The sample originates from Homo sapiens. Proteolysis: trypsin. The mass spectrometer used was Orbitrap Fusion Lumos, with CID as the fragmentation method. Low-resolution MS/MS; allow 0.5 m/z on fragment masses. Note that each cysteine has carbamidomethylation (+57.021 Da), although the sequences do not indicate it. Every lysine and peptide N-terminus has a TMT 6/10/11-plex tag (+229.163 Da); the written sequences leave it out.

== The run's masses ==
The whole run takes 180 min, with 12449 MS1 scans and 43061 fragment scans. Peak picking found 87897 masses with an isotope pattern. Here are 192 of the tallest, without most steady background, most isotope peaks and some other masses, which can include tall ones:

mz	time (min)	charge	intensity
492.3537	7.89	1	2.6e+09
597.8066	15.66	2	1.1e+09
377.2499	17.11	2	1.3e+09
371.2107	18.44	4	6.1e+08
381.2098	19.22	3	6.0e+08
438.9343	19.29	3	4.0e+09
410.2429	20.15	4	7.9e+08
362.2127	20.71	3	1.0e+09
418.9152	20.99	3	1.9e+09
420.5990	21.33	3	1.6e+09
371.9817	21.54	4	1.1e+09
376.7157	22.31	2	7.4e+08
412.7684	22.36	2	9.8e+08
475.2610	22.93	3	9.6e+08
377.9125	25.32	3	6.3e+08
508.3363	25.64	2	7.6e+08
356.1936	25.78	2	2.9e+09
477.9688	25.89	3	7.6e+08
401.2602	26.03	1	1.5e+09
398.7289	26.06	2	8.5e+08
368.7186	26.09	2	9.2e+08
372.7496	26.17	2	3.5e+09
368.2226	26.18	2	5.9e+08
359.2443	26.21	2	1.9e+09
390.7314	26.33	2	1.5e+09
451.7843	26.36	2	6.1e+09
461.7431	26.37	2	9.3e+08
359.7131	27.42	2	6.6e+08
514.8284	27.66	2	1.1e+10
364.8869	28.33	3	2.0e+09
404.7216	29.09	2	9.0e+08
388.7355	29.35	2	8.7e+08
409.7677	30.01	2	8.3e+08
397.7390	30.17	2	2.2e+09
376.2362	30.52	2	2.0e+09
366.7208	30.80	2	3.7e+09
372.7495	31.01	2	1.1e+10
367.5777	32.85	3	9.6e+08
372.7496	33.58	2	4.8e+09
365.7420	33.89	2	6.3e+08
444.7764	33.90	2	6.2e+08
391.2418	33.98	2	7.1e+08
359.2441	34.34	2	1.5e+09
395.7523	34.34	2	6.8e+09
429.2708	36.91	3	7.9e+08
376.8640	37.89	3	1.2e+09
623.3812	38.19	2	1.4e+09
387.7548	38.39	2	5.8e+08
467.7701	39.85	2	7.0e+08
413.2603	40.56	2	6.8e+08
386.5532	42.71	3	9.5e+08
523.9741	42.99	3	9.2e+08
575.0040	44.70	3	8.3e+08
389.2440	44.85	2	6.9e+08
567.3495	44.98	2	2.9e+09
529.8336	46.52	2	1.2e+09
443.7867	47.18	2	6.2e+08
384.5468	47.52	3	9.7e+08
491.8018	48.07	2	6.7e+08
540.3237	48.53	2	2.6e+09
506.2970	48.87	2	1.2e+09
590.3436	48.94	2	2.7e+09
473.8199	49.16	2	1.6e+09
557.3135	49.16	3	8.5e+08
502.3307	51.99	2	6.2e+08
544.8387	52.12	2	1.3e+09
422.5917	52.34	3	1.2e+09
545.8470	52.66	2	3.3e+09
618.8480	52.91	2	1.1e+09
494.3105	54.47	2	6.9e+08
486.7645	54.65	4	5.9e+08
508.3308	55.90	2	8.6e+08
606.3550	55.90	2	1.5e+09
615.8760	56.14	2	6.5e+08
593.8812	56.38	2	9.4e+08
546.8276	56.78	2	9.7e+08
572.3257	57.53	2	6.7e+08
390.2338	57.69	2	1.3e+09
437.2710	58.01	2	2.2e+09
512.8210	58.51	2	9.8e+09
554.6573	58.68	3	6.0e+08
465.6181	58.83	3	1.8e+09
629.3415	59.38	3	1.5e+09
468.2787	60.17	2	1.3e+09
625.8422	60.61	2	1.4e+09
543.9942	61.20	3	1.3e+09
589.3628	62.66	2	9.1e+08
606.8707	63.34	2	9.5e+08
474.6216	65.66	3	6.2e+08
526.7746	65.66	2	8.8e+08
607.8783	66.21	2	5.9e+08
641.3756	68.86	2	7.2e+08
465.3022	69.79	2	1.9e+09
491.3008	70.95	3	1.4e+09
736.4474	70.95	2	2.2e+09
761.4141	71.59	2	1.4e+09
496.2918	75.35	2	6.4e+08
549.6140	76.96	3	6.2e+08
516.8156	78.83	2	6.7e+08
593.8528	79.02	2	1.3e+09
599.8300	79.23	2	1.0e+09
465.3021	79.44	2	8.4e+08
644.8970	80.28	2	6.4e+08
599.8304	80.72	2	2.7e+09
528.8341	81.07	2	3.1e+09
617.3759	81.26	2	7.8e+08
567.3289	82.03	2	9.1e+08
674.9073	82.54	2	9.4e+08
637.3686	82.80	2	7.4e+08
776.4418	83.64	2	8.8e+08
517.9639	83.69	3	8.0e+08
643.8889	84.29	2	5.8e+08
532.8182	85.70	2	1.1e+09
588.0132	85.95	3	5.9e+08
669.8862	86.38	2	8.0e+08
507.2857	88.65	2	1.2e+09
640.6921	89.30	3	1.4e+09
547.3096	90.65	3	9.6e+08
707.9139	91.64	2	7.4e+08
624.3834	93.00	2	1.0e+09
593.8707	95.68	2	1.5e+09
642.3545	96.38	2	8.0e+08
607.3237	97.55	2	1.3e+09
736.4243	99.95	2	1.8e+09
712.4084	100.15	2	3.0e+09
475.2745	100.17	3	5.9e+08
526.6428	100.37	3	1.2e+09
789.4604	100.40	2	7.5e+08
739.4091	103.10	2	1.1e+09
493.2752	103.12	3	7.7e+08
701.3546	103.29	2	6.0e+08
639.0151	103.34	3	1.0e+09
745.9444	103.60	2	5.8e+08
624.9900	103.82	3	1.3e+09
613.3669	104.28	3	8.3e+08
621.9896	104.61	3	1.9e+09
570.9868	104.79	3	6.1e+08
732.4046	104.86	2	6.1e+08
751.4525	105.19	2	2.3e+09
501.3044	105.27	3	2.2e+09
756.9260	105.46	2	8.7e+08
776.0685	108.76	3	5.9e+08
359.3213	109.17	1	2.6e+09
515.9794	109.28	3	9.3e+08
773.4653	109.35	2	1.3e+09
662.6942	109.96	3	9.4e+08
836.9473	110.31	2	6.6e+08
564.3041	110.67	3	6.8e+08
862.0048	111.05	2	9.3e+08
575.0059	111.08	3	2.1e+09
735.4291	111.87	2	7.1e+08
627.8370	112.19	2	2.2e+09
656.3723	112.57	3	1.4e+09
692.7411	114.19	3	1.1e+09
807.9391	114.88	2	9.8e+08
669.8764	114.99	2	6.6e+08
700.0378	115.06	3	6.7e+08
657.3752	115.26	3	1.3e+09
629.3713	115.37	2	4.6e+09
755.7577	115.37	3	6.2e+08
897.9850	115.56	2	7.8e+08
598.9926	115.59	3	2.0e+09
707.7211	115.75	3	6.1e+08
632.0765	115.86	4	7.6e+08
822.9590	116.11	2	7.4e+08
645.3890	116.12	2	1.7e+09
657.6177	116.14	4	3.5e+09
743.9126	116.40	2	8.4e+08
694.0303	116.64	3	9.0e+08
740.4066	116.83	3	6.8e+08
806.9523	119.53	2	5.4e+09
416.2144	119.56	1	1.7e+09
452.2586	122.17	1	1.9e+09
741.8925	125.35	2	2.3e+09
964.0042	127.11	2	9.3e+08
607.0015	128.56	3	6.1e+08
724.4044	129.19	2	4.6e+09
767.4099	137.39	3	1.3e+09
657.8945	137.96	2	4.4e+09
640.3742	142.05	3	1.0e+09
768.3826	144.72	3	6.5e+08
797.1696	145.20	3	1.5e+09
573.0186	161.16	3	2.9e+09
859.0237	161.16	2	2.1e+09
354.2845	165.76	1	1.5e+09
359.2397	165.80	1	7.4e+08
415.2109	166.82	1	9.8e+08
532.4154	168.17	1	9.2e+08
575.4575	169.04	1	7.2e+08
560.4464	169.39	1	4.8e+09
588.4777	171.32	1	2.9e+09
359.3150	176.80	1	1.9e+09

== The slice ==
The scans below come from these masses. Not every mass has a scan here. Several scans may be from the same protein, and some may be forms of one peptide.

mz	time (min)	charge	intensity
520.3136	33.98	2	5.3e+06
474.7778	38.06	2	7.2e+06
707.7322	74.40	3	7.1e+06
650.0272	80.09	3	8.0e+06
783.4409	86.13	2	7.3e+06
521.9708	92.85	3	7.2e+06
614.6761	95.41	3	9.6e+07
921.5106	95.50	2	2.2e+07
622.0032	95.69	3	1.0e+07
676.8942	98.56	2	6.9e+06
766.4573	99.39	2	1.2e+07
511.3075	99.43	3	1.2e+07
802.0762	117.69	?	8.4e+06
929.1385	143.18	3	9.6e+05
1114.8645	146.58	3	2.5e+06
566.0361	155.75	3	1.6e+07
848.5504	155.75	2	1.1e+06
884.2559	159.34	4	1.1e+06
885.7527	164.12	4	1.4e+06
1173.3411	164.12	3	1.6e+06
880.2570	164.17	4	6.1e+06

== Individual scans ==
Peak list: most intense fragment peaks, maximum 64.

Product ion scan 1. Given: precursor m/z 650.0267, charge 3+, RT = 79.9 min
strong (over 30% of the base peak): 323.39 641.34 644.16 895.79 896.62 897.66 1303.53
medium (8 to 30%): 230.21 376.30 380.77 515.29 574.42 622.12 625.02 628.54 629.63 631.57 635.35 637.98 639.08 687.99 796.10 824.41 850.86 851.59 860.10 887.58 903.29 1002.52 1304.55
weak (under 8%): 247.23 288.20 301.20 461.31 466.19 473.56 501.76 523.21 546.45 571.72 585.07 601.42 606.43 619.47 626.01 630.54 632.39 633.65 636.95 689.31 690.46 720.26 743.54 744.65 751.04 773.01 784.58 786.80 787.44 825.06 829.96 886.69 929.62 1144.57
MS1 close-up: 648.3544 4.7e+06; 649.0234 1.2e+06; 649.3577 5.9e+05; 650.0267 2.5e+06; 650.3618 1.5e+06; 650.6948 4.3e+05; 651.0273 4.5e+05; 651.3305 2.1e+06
Peak annotations: 323.39 (y3 2+), 1303.53 (b11), 644.16 (p-H2O 3+), 687.99 (y11 2+), 824.41 (y13 2+), 1304.55 (b11 isotope), 376.30 (y1), 628.54 (y3-NH3), 903.29 (b7), 574.42 (b3), 380.77 (y4 2+), 1002.52 (b8), 515.29 (y2-NH3), 622.12 (y9-H2O 2+), 744.65 (y12 2+), 786.80 (b13 2+), 461.31 (b2), 301.20 (b1), 501.76 (b8 2+), 523.21 (y7 2+)
Leading candidate: ACIGGTNVGEDIRK (near certain, 99%)
From: Eukaryotic initiation factor 4A-III (EIF4A3, P38919)

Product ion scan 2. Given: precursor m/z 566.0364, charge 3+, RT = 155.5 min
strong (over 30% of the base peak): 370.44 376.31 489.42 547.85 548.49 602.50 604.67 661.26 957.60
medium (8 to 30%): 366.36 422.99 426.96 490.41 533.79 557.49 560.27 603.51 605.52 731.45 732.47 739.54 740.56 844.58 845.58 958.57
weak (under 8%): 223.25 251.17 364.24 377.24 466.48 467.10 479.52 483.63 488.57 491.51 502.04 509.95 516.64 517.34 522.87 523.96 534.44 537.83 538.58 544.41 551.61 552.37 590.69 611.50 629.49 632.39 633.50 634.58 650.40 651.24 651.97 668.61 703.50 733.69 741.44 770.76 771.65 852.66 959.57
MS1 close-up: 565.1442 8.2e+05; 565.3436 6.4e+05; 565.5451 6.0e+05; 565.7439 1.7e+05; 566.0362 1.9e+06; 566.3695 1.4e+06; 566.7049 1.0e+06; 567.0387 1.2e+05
Peak annotations: 604.67 (b9 2+), 489.42 (y2), 547.85 (b8 2+), 602.50 (y3), 957.60 (b7), 370.44 (y4 2+), 376.31 (y1), 661.26 (b10 2+), 739.54 (y4), 490.41 (y2 isotope), 844.58 (b6), 958.57 (b7 isotope), 731.45 (b5), 603.51 (y3 isotope), 560.27 (p-H2O 3+), 422.99 (b6 2+), 845.58 (b6 isotope), 740.56 (y4 isotope), 426.96 (y5 2+), 732.47 (b5 isotope), 366.36 (b5 2+), 377.24 (y1 isotope), 632.39 (b4), 852.66 (y5), 633.50 (b4 isotope)
Leading candidate: TMVAVILHLLK (near certain, 99%)
From: Epithelial splicing regulatory protein 2 (ESRP2, Q9H6T0)

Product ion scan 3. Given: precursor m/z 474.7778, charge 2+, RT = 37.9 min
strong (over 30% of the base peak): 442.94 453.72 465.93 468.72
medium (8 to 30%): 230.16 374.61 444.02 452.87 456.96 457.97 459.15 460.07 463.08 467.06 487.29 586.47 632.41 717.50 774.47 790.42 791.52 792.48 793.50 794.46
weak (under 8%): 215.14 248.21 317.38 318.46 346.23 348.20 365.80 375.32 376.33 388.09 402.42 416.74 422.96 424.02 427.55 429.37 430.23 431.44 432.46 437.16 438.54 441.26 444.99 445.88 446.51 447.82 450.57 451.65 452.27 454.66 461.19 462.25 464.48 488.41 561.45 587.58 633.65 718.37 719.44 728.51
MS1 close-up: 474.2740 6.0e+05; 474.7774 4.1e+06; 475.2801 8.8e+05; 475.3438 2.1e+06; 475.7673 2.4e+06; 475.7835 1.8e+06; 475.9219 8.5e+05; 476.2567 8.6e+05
Peak annotations: 465.93 (p-H2O 2+), 586.47 (b4), 774.47 (b6), 487.29 (b3), 717.50 (b5), 632.41 (y6), 462.25 (y4), 561.45 (y5), 346.23 (y3-NH3), 587.58 (b4 isotope), 215.14 (y2-NH3), 718.37 (b5 isotope), 488.41 (b3 isotope)
Leading candidate: SAVVMGR (near certain, 98%)
From: Nonsense-mediated mRNA decay factor SMG8 (SMG8, Q8ND04)

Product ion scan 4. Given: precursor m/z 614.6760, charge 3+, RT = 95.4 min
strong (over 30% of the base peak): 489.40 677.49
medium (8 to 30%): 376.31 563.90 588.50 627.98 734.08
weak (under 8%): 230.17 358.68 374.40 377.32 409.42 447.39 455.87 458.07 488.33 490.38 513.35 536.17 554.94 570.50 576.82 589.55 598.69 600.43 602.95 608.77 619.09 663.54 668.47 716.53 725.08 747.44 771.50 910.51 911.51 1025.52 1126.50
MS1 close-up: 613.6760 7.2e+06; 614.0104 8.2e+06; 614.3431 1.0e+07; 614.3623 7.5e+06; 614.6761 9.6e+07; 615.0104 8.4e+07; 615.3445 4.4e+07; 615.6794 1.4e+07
Peak annotations: 677.49 (b9 2+), 489.40 (y2), 734.08 (b10 2+ or y10-H2O 2+), 376.31 (y1), 563.90 (b7 2+), 627.98 (b8 2+), 588.50 (y3), 490.38 (y2 isotope), 668.47 (b9-H2O 2+), 554.94 (b7-H2O 2+), 747.44 (b4), 910.51 (b5), 1025.52 (b6), 589.55 (y3 isotope), 377.32 (y1 isotope), 911.51 (b5 isotope)
Leading candidate: QNQFYDTQVIK (near certain, 99%)
From: Heterogeneous nuclear ribonucleoprotein U-like protein 1 (HNRNPUL1, Q9BUJ2)

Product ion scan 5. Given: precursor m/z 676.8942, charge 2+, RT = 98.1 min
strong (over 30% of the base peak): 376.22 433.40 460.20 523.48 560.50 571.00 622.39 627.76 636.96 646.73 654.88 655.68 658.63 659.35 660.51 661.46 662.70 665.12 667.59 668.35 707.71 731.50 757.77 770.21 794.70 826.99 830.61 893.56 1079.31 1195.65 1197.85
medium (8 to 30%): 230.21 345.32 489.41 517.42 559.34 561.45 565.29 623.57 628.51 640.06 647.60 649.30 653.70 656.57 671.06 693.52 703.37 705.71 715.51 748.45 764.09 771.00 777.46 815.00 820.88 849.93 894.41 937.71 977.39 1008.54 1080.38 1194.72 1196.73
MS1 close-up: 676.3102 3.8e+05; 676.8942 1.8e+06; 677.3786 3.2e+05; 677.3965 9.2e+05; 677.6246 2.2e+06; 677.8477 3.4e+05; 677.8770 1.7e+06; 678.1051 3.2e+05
Peak annotations: 460.20 (b2), 893.56 (y6), 376.22 (y1), 523.48 (y2), 622.39 (y3), 830.61 (b6), 794.70 (y5), 731.50 (b5), 1008.54 (y7), 894.41 (y6 isotope), 559.34 (b3), 345.32 (b1), 693.52 (y4)
Leading candidate: DDVTAVFK (near certain, 99%)
From: Hamartin (TSC1, Q92574)

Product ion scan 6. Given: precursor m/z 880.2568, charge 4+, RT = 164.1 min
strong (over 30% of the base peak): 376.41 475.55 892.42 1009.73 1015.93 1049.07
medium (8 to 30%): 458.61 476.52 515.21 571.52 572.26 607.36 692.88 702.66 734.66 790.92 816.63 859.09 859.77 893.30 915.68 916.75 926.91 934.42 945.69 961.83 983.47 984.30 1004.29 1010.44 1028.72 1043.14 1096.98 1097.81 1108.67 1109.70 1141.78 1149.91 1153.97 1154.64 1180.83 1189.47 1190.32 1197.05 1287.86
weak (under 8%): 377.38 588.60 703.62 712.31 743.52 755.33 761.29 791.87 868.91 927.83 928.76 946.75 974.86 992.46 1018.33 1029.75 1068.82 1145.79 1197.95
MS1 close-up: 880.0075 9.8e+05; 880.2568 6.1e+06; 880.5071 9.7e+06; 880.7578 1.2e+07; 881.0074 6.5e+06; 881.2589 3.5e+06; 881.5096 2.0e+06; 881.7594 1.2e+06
Peak annotations: 1049.07 (b19 2+), 376.41 (y1), 892.42 (b16 2+), 475.55 (y2), 983.47 (b18-H2O 2+), 1153.97 (y19 2+), 1096.98 (y18 2+ or b20-H2O 2+), 571.52 (y3-NH3 or b9 2+), 1189.47 (y20 2+), 915.68 (b7), 702.66 (y4), 1028.72 (b8), 945.69 (y6), 916.75 (b7 isotope), 476.52 (y2 isotope), 816.63 (b6), 1197.05 (b22-H2O 2+), 1108.67 (y7), 1141.78 (b9), 926.91 (b17-H2O 2+), 1029.75 (b8 isotope), 868.91 (y13 2+), 712.31 (y10 2+), 588.60 (y3), 992.46 (b18 2+), 946.75 (y6 isotope), 703.62 (y4 isotope), 377.38 (y1 isotope), 928.76 (y6-NH3)
Leading candidate: LAMLTGVLLANGTLNASILNSLYNENLVK (near certain, 99%)
From: eIF5-mimic protein 2 (BZW1, Q7L1Q6)

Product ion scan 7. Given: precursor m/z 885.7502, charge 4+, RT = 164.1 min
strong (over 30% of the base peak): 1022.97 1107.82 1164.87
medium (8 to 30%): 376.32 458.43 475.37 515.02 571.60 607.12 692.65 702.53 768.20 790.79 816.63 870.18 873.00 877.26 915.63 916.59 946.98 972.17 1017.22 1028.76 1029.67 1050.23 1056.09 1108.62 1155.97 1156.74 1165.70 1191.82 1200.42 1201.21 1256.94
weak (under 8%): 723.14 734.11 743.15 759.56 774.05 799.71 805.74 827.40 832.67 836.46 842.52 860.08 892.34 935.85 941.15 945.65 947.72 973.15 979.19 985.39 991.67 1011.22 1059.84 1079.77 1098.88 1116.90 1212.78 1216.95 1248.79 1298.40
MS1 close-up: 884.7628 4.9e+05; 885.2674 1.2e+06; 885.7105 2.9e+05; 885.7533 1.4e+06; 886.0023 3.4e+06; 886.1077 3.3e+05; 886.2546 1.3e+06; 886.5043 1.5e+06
Peak annotations: no ion series assigned
Leading candidate: unassigned

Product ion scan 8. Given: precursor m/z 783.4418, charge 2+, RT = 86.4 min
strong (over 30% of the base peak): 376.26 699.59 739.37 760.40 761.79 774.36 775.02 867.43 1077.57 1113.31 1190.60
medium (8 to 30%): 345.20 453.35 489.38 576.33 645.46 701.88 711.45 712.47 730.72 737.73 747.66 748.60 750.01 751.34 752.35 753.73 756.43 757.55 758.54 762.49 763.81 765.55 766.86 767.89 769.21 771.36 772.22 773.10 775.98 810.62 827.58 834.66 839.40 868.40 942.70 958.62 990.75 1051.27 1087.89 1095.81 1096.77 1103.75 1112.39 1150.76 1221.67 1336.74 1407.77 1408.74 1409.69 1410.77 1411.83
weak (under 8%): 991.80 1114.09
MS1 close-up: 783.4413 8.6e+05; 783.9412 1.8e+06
Peak annotations: 699.59 (y4), 867.43 (b5), 1190.60 (b8), 774.36 (p-H2O 2+), 1077.57 (b7), 739.37 (b4), 376.26 (y1), 1221.67 (y8), 489.38 (y2), 576.33 (b3), 839.40 (a5), 990.75 (y6), 345.20 (b1), 868.40 (b5 isotope), 1150.76 (y7), 827.58 (y5), 991.80 (y6 isotope)
Leading candidate: DACYQPIIK (near certain, 99%)
From: Carnosine N-methyltransferase (CARNMT1, Q8N4J0)

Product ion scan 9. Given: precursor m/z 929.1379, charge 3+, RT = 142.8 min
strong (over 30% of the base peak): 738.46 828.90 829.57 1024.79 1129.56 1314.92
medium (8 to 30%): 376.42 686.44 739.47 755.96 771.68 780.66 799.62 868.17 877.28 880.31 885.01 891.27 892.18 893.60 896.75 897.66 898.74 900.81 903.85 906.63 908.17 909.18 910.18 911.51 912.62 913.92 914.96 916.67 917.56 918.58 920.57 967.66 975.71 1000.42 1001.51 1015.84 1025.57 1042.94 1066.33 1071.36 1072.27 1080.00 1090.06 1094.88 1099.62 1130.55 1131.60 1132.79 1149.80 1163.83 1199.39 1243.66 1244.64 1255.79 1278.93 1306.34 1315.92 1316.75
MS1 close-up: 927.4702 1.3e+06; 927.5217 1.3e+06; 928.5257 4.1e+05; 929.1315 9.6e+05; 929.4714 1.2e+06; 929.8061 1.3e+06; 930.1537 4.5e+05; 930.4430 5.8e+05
Peak annotations: 1024.79 (b17 2+), 828.90 (b14 2+), 738.46 (y6), 1129.56 (y9), 1130.55 (y9 isotope), 893.60 (b15 2+), 739.47 (y6 isotope), 1090.06 (b18 2+), 771.68 (b13 2+), 911.51 (b7-NH3), 1199.39 (b20 2+), 1163.83 (b19 2+), 1000.42 (y8), 799.62 (b6), 686.44 (b5), 1306.34 (b22 2+), 912.62 (b7-NH3 isotope), 1255.79 (b21 2+)
Leading candidate: AGLQSLEASGRLEDEFDMFALTR (near certain, 99%)
From: Target of Myb1 membrane trafficking protein (TOM1, O60784)

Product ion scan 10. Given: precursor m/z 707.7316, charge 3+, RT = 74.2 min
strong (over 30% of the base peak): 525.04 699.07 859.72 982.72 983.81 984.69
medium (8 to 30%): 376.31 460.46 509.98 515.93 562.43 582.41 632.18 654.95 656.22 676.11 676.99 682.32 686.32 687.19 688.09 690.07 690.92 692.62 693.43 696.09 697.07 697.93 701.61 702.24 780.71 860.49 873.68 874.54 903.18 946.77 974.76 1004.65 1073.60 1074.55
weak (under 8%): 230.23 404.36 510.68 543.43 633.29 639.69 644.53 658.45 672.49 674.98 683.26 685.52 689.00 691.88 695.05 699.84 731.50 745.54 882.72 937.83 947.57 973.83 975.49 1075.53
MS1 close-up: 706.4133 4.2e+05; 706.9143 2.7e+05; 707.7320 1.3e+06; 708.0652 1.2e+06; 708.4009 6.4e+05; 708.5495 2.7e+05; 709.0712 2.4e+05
Peak annotations: 525.04 (y5 2+), 859.72 (y11 2+), 1073.60 (b8), 696.09 (y8 2+), 873.68 (b12 2+), 1074.55 (b8 isotope), 903.18 (y12 2+), 376.31 (y1), 460.46 (y4 2+), 780.71 (b10 2+), 562.43 (y3), 632.18 (y7 2+ or b4), 582.41 (y6 2+), 404.36 (b2), 745.54 (y9 2+), 731.50 (b5)
Leading candidate: SSPMVQVDEKGEK (near certain, 99%)
From: La-related protein 4 (LARP4, Q71RC2)

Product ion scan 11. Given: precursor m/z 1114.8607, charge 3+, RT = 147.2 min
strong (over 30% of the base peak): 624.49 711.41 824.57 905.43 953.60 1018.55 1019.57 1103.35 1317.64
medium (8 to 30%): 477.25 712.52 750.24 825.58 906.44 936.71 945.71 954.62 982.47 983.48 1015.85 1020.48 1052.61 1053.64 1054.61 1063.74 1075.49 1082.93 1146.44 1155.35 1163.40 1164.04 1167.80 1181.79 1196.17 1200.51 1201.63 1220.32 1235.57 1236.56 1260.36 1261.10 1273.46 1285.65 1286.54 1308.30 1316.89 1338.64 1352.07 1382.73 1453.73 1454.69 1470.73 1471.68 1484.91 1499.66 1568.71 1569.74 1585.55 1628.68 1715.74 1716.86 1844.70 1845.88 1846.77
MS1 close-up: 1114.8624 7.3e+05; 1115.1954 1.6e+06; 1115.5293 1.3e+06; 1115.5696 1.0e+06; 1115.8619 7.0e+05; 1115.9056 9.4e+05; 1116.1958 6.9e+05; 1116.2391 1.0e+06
Peak annotations: 1018.55 (b7), 1019.57 (b7 isotope), 711.41 (y4), 953.60 (y6), 1317.64 (y21-H2O 2+), 824.57 (y5), 624.49 (y3), 905.43 (b6), 712.52 (y4 isotope), 1054.61 (y16 2+), 1163.40 (y18 2+), 954.62 (y6 isotope), 1453.73 (b11), 1235.57 (b9), 1316.89 (b21 2+), 1260.36 (b20 2+ or y20-H2O 2+), 1382.73 (b10), 1454.69 (b11 isotope), 1715.74 (b13), 825.58 (y5 isotope), 1338.64 (y10), 477.25 (y2 or y6 2+), 1568.71 (b12), 1569.74 (b12 isotope), 1236.56 (b9 isotope), 945.71 (y14 2+), 1075.49 (b8), 1167.80 (y8), 1052.61 (y7)
Leading candidate: FAENDVIGCFADFECGNDVELSFTK (near certain, 99%)
From: Heterogeneous nuclear ribonucleoprotein U-like protein 1 (HNRNPUL1, Q9BUJ2)

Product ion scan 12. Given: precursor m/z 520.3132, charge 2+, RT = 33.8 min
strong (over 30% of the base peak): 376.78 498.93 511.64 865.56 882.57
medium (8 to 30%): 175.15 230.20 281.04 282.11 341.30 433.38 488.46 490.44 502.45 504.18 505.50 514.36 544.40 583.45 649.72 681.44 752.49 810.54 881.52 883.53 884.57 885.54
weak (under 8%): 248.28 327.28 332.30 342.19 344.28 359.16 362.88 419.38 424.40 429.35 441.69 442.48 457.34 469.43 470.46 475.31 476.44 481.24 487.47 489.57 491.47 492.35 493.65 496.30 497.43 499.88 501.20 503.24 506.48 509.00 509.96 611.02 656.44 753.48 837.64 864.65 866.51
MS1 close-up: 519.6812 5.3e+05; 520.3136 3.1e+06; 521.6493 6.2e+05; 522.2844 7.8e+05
Peak annotations: 511.64 (p-H2O 2+), 376.78 (b6 2+), 865.56 (b7), 341.30 (y3-H2O), 752.49 (b6), 433.38 (b7 2+), 175.15 (y1), 681.44 (b5), 544.40 (b4), 583.45 (y5), 457.34 (b3), 496.30 (y4), 866.51 (b7 isotope), 344.28 (b2), 359.16 (y3), 429.35 (a3)
Leading candidate: GGLSHALR (near certain, 99%)
From: TBC1 domain family member 15 (TBC1D15, Q8TC07)

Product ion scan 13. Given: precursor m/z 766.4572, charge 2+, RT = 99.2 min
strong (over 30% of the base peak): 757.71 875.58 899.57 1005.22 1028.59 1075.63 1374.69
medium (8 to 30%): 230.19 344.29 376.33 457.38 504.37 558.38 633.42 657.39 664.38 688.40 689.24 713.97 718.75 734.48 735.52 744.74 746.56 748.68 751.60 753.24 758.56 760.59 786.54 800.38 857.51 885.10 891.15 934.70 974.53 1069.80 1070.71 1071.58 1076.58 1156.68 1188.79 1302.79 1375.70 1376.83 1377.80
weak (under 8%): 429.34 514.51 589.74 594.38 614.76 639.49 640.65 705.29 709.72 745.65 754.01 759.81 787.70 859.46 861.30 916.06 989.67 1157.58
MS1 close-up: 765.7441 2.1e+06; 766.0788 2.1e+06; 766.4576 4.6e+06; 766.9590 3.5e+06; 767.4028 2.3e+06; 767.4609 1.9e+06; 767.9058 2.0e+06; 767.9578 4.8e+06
Peak annotations: 757.71 (p-H2O 2+), 1075.63 (y7), 1028.59 (b7), 899.57 (b6), 875.58 (y5), 746.56 (y4), 786.54 (b5), 504.37 (y2), 633.42 (y3), 558.38 (b3), 344.29 (b1), 974.53 (y6), 657.39 (b4), 1156.68 (b8), 1188.79 (y8), 457.38 (b2), 376.33 (y1), 1076.58 (y7 isotope), 857.51 (y5-H2O), 639.49 (b4-H2O), 429.34 (a2), 787.70 (b5 isotope), 1157.58 (b8 isotope)
Leading candidate: NLTVELEQK (near certain, 99%)
From: Centromere protein F (CENPF, P49454)

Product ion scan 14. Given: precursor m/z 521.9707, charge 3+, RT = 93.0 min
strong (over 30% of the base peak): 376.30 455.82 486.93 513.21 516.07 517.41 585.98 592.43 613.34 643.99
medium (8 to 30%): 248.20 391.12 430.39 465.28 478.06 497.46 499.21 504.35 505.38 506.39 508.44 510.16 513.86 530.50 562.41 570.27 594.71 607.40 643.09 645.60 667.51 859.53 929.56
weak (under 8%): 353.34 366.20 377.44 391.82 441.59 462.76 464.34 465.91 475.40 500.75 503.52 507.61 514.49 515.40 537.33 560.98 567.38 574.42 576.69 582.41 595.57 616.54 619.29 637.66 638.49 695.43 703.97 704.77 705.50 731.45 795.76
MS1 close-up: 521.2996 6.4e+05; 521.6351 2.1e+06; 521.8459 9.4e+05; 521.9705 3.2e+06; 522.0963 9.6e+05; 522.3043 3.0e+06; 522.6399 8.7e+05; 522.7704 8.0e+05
Peak annotations: 486.93 (b7 2+), 592.43 (y3), 516.07 (p-H2O 3+), 376.30 (y1), 585.98 (b9-H2O 2+), 505.38 (y2), 859.53 (b6), 530.50 (b8 2+), 430.39 (b6 2+), 594.71 (b9 2+), 478.06 (b7-H2O 2+), 616.54 (b4), 705.50 (y4), 377.44 (y1 isotope), 574.42 (y3-H2O), 731.45 (b5), 503.52 (b3)
Leading candidate: TTALDQLSEK (near certain, 99%)
From: Centromere protein F (CENPF, P49454)

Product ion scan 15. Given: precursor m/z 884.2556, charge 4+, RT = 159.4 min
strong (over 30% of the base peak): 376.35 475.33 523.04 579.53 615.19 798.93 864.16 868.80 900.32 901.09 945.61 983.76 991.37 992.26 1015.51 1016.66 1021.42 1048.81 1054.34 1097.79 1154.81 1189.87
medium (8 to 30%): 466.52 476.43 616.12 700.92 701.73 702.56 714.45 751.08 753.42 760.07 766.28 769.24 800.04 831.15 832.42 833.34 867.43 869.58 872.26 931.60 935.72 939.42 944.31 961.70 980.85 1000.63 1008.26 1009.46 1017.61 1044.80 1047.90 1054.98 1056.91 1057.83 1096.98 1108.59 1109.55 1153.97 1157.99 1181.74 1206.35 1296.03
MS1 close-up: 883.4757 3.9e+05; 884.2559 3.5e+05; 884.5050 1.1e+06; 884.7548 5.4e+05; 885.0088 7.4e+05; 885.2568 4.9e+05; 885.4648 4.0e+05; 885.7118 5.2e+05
Against scan 6, this peptide measures about 16.00 Da heavier. Recurring here: that scan's y1, y2, y4, y6, y7, y13 2+ and y19 2+. Shifted by that mass, divided by the ion's charge: scan 6's b6 to 832.42, b7 to 931.60, b8 to 1044.80, b16 2+ to 900.32, b19 2+ to 1056.91.
Peak annotations: 475.33 (y2), 376.35 (y1), 900.32 (b16 2+), 991.37 (b18-H2O 2+), 868.80 (y13 2+), 945.61 (y6), 476.43 (y2 isotope), 931.60 (b7), 1096.98 (y18 2+), 832.42 (b6), 1108.59 (y7), 1153.97 (y19 2+), 1044.80 (b8), 1056.91 (b19 2+), 702.56 (y4)
Leading candidate: LAM(ox)LTGVLLANGTLNASILNSLYNENLVK (near certain, 99%)
From: eIF5-mimic protein 2 (BZW1, Q7L1Q6)

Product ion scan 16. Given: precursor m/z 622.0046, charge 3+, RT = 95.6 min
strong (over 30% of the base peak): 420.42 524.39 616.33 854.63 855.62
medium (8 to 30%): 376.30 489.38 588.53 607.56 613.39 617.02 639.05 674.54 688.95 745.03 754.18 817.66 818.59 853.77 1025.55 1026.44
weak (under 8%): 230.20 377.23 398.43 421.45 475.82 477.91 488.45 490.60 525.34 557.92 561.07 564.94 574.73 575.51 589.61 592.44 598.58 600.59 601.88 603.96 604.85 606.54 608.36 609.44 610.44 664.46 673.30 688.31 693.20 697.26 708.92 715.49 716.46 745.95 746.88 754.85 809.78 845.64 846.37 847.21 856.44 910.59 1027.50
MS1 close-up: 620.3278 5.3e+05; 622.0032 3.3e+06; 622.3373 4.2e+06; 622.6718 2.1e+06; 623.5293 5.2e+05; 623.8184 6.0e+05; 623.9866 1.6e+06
Relative to scan 4, this peptide measures about 21.99 Da heavier. Recurring here: scan 4's b5, y1, y2 and y3. Shifted by that mass, divided by the ion's charge: that scan's b8 2+ to 639.05.
Peak annotations: 524.39 (b6 2+), 616.33 (p-H2O 3+), 754.18 (y10 2+), 639.05 (b8 2+), 817.66 (y5), 376.30 (y1), 745.03 (b10 2+ or y10-H2O 2+), 489.38 (y2), 588.53 (y3), 716.46 (y4), 910.59 (b5), 377.23 (y1 isotope), 477.91 (y6 2+)
Leading candidate: QNQFYDTQVIK with a sodium ion in place of a proton (+21.982 Da); the site is not settled (very likely, 90%)
From: Heterogeneous nuclear ribonucleoprotein U-like protein 1 (HNRNPUL1, Q9BUJ2)

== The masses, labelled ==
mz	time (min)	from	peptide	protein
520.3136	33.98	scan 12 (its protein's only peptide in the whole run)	GGLSHALR	TBC1D15 (rests on one peptide)
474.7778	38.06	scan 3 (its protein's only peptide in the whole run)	SAVVMGR	SMG8 (rests on one peptide)
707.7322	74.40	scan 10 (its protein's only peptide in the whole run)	SSPMVQVDEKGEK	LARP4 (rests on one peptide)
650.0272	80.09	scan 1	ACIGGTNVGEDIRK	EIF4A3
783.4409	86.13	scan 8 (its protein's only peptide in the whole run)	DACYQPIIK	CARNMT1 (rests on one peptide)
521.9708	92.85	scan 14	TTALDQLSEK	CENPF
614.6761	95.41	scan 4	QNQFYDTQVIK	HNRNPUL1
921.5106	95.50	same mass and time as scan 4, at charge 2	QNQFYDTQVIK	HNRNPUL1
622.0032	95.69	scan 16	QNQFYDTQVIK + a sodium ion in place of a proton (+21.982 Da) (site open)	HNRNPUL1
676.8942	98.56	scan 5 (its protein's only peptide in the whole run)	DDVTAVFK	TSC1 (rests on one peptide)
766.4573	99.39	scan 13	NLTVELEQK	CENPF
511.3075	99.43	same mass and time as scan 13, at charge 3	NLTVELEQK	CENPF
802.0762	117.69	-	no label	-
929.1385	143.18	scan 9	AGLQSLEASGRLEDEFDMFALTR	TOM1
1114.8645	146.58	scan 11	FAENDVIGCFADFECGNDVELSFTK	HNRNPUL1
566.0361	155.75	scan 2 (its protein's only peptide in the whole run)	TMVAVILHLLK	ESRP2 (rests on one peptide)
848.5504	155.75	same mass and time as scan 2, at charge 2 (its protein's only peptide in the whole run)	TMVAVILHLLK	ESRP2 (rests on one peptide)
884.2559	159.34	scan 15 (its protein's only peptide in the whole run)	LAM(ox)LTGVLLANGTLNASILNSLYNENLVK	BZW1 (rests on one peptide)
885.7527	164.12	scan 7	no label	-
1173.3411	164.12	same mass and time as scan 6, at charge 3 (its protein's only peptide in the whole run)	LAMLTGVLLANGTLNASILNSLYNENLVK	BZW1 (rests on one peptide)
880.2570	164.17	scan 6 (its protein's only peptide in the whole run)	LAMLTGVLLANGTLNASILNSLYNENLVK	BZW1 (rests on one peptide)

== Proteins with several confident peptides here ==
- Scans 4, 11 and 16: 2 peptides of Heterogeneous nuclear ribonucleoprotein U-like protein 1 (HNRNPUL1, Q9BUJ2). These scans cover residues 107-117 and 323-347 of its 856 residues.
- Scans 13 and 14: 2 peptides of Centromere protein F (CENPF, P49454). These scans cover residues 1974-1983 and 2560-2568 of its 3114 residues.